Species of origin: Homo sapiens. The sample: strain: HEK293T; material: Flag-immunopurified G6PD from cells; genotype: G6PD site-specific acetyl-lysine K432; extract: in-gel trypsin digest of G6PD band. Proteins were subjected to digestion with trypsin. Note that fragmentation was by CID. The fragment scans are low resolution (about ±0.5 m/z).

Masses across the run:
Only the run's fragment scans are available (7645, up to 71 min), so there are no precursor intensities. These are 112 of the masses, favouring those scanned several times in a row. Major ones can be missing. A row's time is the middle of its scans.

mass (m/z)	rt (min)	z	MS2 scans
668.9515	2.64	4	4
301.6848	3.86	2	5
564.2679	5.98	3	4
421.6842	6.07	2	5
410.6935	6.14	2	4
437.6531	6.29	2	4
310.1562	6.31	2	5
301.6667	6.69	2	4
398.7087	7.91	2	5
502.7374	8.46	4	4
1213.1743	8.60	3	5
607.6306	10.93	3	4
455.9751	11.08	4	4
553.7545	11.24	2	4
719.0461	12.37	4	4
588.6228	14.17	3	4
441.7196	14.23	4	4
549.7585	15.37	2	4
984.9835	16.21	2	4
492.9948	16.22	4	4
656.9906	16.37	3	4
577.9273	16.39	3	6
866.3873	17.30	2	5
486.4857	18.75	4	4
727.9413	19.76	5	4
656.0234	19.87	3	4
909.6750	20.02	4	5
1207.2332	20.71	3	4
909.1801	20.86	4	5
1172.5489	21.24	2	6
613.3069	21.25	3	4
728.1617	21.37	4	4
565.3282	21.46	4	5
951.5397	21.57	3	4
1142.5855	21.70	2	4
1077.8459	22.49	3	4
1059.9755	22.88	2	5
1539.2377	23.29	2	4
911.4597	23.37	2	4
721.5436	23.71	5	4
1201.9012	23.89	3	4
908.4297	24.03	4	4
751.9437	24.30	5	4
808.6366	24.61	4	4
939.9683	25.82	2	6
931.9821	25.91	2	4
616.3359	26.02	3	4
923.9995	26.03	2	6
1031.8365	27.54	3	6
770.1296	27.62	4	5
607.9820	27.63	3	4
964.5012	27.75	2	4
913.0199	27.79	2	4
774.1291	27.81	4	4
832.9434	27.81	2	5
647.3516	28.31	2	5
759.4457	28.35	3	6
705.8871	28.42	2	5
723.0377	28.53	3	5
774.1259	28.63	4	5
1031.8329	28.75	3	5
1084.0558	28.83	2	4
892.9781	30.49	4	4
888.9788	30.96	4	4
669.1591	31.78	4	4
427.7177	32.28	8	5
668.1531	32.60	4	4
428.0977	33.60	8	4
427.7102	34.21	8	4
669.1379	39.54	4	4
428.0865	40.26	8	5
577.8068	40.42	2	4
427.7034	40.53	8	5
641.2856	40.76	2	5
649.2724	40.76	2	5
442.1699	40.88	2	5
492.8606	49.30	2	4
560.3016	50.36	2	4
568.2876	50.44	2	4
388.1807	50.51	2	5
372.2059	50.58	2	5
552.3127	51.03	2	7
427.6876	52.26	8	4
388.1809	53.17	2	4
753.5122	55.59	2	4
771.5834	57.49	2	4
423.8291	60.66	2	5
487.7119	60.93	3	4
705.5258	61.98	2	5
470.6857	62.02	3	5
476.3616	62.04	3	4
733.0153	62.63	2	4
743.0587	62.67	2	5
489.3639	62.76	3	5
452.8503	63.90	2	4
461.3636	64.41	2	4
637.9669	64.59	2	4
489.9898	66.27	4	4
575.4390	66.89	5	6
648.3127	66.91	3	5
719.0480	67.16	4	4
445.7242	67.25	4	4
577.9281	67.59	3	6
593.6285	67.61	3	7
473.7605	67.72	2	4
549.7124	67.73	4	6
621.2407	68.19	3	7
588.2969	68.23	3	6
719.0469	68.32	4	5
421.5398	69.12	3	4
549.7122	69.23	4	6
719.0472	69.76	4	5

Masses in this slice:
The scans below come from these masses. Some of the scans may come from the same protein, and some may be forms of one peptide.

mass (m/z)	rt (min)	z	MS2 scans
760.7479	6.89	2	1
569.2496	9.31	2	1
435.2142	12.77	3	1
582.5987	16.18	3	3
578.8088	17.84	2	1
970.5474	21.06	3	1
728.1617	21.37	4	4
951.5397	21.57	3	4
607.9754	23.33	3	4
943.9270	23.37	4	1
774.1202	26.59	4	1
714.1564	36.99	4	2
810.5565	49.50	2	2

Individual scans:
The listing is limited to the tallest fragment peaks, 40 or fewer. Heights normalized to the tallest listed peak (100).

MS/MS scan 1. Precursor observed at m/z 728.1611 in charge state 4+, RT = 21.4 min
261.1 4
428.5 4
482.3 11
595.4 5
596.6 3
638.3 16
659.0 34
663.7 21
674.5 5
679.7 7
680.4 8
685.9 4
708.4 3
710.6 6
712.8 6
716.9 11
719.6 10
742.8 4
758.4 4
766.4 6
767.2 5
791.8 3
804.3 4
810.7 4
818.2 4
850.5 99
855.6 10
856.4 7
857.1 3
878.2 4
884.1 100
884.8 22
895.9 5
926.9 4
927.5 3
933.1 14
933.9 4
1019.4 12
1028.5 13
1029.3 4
Candidates:
1. IFTPLLHQIELEKPK(+57.02)PIPYIYGSR [0.15]
2. IFTPLLH(+57.02)QIELEKPKPIPYIYGSR [0.05]
3. IFTPLLHQIELEK(+57.02)PKPIPYIYGSR [0.05]
4. IFTPLLHQIELE(+57.02)KPKPIPYIYGSR [0.05]
5. something else [0.70]
Source protein: Glucose-6-phosphate 1-dehydrogenase (G6PD, P11413), if the peptide is right
Annotation (best match): y4 (482.3), y5 (595.4), y6 (758.4), y7 (855.6), y7²⁺ (428.5), y11²⁺ (674.5), y21³⁺ (850.5), y22³⁺ (884.1), y23³⁺ (933.1), b2 (261.1), b17²⁺ (1028.5), b17-H2O²⁺ (1019.4)

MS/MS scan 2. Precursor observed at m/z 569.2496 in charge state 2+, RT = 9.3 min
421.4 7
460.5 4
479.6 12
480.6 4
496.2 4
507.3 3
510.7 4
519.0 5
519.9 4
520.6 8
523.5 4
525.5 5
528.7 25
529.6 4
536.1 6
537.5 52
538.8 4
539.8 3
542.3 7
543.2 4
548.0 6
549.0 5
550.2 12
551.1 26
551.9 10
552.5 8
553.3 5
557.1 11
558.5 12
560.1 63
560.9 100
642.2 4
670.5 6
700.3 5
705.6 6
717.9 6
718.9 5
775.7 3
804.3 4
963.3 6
Candidates:
1. C(+57.02)GSQM(+15.99)HFVR [0.65]
2. something else [0.35]
Source protein: Glucose-6-phosphate 1-dehydrogenase (G6PD, P11413), if the peptide is right
Annotation: y3 (421.4), y4 (558.5), y5 (705.6), b6-NH3 (700.3), precursor-H2O²⁺ (560.1)

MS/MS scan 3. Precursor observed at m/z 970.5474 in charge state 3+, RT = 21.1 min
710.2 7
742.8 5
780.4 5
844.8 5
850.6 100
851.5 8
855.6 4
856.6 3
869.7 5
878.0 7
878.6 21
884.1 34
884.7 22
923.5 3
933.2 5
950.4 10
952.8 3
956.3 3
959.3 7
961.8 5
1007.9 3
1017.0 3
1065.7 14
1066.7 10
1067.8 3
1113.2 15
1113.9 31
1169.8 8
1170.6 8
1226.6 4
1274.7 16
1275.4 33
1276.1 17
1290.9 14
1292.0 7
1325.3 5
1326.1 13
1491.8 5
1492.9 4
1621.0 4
Candidates:
1. IFTPLLH(+57.02)QIELEKPKPIPYIYGSR [0.15]
2. IFTPLLHQIE(+57.02)LEKPKPIPYIYGSR [0.10]
3. IFTPLLHQIELE(+57.02)KPKPIPYIYGSR [0.10]
4. something else [0.65]
Source protein: Glucose-6-phosphate 1-dehydrogenase (G6PD, P11413), if the peptide is right
Annotation (best match): y7 (855.6), y9 (1065.7), y11 (1290.9), y12²⁺ (710.2), y18²⁺ (1113.2), y19²⁺ (1169.8), y21²⁺ (1274.7), y22³⁺ (884.1), b12 (1491.8), y8-H2O (950.4), y7+i (856.6), y9+i (1066.7), y11+i (1292.0), b12+i (1492.9)

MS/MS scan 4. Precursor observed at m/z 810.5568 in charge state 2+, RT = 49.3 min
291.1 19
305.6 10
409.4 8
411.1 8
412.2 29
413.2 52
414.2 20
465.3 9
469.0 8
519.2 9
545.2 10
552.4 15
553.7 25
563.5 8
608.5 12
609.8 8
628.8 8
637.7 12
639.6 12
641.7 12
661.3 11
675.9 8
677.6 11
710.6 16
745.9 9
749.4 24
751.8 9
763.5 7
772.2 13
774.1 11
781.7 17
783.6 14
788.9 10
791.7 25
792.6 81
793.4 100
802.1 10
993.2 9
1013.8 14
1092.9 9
Candidates: unidentified

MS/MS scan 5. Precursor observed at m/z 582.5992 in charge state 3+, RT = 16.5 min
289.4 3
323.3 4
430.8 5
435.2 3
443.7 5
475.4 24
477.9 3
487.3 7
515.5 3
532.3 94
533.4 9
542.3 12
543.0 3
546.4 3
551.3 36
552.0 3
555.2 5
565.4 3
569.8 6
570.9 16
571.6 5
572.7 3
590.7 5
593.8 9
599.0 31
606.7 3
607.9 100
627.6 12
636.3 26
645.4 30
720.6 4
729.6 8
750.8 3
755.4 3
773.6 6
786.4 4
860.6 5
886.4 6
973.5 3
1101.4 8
Candidates:
1. SC(+57.02)PQWNSLSTC(+57.02)HIR [0.90]
Source protein: DNA damage-regulated autophagy modulator protein 1 (DRAM1, Q8N682)
Annotation: b7 (860.6), b7²⁺ (430.8), b13²⁺ (786.4)

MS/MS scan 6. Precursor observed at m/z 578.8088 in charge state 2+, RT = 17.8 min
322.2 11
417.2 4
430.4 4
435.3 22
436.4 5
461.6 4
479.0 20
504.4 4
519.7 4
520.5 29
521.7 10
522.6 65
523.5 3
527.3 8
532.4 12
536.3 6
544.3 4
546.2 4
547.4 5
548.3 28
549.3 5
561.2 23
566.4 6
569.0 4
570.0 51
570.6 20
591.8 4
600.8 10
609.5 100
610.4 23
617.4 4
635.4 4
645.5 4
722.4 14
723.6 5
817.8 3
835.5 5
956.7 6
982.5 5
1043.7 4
Candidates:
1. DRSYLSIFR [0.98]
Source protein: Protein Aster-C (GRAMD1C, Q8IYS0)
Annotation: y2 (322.2), y3 (435.3), y4 (522.6), b6 (722.4), b7 (835.5), b8 (982.5), precursor-H2O²⁺ (570.0), y3+i (436.4), y4+i (523.5), b6+i (723.6)

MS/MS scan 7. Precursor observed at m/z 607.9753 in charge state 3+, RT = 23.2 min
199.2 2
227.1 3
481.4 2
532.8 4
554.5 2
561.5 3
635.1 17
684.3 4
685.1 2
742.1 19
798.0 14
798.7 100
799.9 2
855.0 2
Candidates:
1. LILDVFC(+57.02)GSQMHFVR [0.99]
Source protein: Glucose-6-phosphate 1-dehydrogenase (G6PD, P11413)
Annotation: y8²⁺ (481.4), y9²⁺ (561.5), y10²⁺ (635.1), y11²⁺ (684.3), y12²⁺ (742.1), y13²⁺ (798.7), y13³⁺ (532.8), b2 (227.1), a2 (199.2)

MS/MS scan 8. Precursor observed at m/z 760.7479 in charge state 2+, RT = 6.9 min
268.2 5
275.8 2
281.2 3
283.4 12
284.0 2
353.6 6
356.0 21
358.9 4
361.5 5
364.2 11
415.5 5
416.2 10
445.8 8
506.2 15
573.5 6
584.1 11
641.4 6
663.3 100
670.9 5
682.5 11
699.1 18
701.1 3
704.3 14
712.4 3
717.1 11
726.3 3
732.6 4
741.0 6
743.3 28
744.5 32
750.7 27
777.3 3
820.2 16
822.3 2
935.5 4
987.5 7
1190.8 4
Candidates: unknown

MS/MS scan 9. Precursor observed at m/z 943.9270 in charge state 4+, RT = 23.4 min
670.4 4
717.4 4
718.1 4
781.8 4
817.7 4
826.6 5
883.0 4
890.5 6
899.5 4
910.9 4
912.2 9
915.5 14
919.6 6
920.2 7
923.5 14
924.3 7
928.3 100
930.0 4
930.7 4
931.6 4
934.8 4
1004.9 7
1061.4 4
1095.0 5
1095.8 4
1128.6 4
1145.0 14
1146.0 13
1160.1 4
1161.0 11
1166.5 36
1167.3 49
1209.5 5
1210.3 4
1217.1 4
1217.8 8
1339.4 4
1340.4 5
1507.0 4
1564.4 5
Candidates: no confident match

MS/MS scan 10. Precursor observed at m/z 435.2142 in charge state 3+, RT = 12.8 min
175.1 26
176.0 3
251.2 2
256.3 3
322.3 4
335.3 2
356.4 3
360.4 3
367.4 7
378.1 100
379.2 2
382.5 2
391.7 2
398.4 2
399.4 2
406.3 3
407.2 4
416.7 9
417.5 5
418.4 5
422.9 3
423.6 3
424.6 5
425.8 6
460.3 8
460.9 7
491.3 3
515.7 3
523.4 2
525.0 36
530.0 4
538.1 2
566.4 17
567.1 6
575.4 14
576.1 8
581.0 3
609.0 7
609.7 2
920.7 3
Candidates:
1. GPTEADELMK(+57.02)R [0.70]
2. GPTEADELM(+57.02)KR [0.10]
3. GPTEADE(+57.02)LMKR [0.05]
4. something else [0.15]
Source protein: Glucose-6-phosphate 1-dehydrogenase (G6PD, P11413)
Annotation (best match): y1 (175.1), y2 (360.4), y3 (491.3), y7²⁺ (460.3), y8²⁺ (525.0), y9²⁺ (575.4), b3 (256.3), y9-H2O²⁺ (566.4), y9-H2O³⁺ (378.1), y10³⁺ or y6-NH3²⁺ (416.7)

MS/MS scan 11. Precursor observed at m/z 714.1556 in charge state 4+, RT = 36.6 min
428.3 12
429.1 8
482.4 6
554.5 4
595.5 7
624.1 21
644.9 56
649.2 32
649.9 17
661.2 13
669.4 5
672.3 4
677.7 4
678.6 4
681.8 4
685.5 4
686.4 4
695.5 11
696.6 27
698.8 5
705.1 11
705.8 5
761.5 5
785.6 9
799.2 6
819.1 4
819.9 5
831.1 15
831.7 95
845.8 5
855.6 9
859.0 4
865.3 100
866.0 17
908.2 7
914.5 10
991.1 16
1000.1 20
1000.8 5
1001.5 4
Candidates:
1. IFTPLLHQIELEKPKPIPYIYGSR as its M+1 isotope [0.80]
2. IFTPLLHQ(+0.98)IELEKPKPIPYIYGSR [0.10]
3. something else [0.10]
Source protein: Glucose-6-phosphate 1-dehydrogenase (G6PD, P11413)
Annotation (best match): y4 (482.4), y5 (595.5), y7 (855.6), y7²⁺ (428.3), y22³⁺ (865.3), b6 (685.5), b17²⁺ (1000.1)

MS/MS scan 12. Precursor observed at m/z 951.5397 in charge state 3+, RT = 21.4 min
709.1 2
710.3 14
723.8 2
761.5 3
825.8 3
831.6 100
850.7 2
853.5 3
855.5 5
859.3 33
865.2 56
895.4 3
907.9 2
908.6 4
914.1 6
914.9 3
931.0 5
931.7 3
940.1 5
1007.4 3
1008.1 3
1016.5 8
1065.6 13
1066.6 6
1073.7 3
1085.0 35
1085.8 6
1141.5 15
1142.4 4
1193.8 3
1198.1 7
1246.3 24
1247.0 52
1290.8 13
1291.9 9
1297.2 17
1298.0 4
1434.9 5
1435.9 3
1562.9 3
Candidates:
1. IFTPLLHQIELEKPKPIPYIYGSR [0.99]
Source protein: Glucose-6-phosphate 1-dehydrogenase (G6PD, P11413)
Annotation: y7 (855.5), y9 (1065.6), y10 (1193.8), y11 (1290.8), y12²⁺ (710.3), y18²⁺ (1085.0), y19²⁺ (1141.5), y21²⁺ (1246.3), y22²⁺ (1297.2), y22³⁺ (865.2), b12 (1434.9), b13 (1562.9), y9+i (1066.6), y11+i (1291.9), b12+i (1435.9)

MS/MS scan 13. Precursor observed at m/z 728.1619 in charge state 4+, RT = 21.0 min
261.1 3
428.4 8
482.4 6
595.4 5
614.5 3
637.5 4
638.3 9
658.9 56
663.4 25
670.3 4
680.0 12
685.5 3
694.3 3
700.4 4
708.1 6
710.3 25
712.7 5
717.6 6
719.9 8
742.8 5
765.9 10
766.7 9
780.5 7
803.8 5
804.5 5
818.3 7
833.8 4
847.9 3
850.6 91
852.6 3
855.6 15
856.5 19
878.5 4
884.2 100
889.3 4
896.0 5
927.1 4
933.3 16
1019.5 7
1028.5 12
Candidates:
1. IFTPLLH(+57.02)QIELEKPKPIPYIYGSR [0.25]
2. IFTPLLHQIELE(+57.02)KPKPIPYIYGSR [0.15]
3. IFTPLLHQIE(+57.02)LEKPKPIPYIYGSR [0.15]
4. IFTPLLHQIELEKPK(+57.02)PIPYIYGSR [0.10]
5. something else [0.35]
Source protein: Glucose-6-phosphate 1-dehydrogenase (G6PD, P11413), if the peptide is right
Annotation (best match): y4 (482.4), y5 (595.4), y7 (855.6), y7²⁺ (428.4), y12²⁺ (710.3), y22³⁺ (884.2), y23³⁺ (933.3), b2 (261.1), b6 (685.5), b17²⁺ (1028.5), b17-H2O³⁺ (680.0)

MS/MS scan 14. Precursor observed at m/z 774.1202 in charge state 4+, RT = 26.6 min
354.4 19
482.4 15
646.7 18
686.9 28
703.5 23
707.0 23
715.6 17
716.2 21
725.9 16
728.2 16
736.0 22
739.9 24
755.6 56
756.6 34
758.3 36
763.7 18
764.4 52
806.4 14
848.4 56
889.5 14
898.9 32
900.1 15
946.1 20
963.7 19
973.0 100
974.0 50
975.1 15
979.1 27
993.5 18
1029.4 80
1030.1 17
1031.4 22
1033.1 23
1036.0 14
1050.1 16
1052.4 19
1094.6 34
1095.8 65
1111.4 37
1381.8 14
Candidates: unassigned

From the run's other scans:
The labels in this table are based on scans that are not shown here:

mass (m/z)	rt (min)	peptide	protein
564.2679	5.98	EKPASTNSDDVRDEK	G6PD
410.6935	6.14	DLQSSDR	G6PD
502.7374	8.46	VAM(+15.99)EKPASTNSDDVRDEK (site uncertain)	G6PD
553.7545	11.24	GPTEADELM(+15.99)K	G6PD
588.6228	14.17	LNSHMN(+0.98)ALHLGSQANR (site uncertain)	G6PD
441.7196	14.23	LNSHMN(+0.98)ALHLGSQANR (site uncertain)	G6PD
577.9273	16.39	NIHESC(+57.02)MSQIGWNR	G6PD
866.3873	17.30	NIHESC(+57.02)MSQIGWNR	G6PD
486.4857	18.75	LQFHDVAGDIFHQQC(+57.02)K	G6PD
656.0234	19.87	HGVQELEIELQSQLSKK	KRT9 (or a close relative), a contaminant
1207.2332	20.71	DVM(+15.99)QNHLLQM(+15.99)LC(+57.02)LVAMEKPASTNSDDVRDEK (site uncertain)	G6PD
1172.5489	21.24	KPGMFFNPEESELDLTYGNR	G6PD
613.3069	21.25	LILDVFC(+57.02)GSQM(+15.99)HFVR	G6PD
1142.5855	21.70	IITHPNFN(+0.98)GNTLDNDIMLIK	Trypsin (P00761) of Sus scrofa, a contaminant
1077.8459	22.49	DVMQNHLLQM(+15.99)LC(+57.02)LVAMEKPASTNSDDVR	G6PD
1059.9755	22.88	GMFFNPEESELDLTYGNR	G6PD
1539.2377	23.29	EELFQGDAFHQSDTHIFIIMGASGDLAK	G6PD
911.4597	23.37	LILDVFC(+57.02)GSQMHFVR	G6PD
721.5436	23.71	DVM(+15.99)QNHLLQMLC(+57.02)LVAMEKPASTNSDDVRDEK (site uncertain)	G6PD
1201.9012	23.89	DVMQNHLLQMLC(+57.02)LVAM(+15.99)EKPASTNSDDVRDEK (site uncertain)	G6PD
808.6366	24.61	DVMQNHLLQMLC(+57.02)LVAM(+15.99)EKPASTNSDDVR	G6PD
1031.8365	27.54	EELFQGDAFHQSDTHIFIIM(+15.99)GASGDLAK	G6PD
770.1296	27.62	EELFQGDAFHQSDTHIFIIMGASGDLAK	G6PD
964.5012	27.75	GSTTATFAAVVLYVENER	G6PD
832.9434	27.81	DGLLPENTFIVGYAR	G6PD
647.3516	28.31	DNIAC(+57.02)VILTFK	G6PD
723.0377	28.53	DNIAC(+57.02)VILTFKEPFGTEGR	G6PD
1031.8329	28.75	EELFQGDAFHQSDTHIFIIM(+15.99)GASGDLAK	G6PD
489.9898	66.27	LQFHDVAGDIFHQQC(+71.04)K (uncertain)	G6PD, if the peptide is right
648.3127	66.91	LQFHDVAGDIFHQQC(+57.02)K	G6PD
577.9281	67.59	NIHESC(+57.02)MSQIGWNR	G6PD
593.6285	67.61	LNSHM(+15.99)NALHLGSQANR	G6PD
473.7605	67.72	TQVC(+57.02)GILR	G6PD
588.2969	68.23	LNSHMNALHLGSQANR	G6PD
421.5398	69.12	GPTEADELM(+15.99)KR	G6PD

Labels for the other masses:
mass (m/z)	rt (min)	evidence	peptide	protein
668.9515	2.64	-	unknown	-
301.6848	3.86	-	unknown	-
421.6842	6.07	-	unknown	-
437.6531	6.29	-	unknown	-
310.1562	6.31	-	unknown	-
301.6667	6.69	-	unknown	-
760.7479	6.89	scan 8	unknown	-
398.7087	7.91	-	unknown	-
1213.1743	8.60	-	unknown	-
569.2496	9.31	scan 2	C(+57.02)GSQM(+15.99)HFVR (uncertain)	G6PD, if the peptide is right
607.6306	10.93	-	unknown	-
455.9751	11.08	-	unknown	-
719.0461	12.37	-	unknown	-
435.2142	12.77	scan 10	GPTEADELMK(+57.02)R (site uncertain)	G6PD
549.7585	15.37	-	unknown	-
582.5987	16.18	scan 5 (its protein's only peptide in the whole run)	SC(+57.02)PQWNSLSTC(+57.02)HIR	DRAM1 (rests on one peptide)
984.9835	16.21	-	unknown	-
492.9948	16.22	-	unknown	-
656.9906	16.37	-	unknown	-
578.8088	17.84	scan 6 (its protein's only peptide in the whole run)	DRSYLSIFR	GRAMD1C (rests on one peptide)
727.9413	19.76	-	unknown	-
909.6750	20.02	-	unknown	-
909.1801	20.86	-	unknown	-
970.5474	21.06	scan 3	IFTPLLH(+57.02)QIELEKPKPIPYIYGSR (only a guess)	G6PD, if the peptide is right
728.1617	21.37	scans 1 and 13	IFTPLLH(+57.02)QIELEKPKPIPYIYGSR (only a guess)	G6PD, if the peptide is right
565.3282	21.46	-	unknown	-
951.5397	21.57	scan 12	IFTPLLHQIELEKPKPIPYIYGSR	G6PD
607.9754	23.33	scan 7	LILDVFC(+57.02)GSQMHFVR	G6PD
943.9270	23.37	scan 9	unknown	-
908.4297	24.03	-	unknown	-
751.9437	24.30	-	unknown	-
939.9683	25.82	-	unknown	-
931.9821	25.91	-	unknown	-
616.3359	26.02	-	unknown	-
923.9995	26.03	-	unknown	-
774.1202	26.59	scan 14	unknown	-
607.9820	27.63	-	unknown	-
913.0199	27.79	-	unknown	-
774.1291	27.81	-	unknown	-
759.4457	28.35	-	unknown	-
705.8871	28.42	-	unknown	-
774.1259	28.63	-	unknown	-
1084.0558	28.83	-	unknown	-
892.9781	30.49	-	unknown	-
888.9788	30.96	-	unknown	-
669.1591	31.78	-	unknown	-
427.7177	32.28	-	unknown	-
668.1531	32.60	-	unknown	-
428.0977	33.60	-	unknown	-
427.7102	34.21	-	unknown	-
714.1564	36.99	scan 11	IFTPLLHQIELEKPKPIPYIYGSR as its M+1 isotope (uncertain)	G6PD
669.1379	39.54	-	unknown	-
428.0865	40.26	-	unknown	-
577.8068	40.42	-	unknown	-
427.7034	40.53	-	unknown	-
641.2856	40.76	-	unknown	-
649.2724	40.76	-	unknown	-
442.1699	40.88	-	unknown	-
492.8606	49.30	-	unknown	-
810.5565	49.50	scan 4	unknown	-
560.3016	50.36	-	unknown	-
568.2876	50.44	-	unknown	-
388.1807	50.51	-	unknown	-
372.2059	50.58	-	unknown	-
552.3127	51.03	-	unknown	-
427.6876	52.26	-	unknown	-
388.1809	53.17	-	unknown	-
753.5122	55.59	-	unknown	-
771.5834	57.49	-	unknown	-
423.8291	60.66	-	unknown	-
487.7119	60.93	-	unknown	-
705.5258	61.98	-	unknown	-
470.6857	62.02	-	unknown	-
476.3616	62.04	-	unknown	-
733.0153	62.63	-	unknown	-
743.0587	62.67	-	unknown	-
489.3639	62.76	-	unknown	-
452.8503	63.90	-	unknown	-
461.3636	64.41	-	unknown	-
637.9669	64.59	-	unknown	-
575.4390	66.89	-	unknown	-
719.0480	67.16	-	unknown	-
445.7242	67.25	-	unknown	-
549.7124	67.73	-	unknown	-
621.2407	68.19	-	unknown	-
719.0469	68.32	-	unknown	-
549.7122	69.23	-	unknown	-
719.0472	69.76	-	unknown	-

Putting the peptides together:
- Scans 7, 10, 11 and 12: 3 peptides of Glucose-6-phosphate 1-dehydrogenase (G6PD, P11413). These scans cover residues 440-454 and 464-498 of its 515 residues. Scans 1, 2, 3 and 13 may belong here too.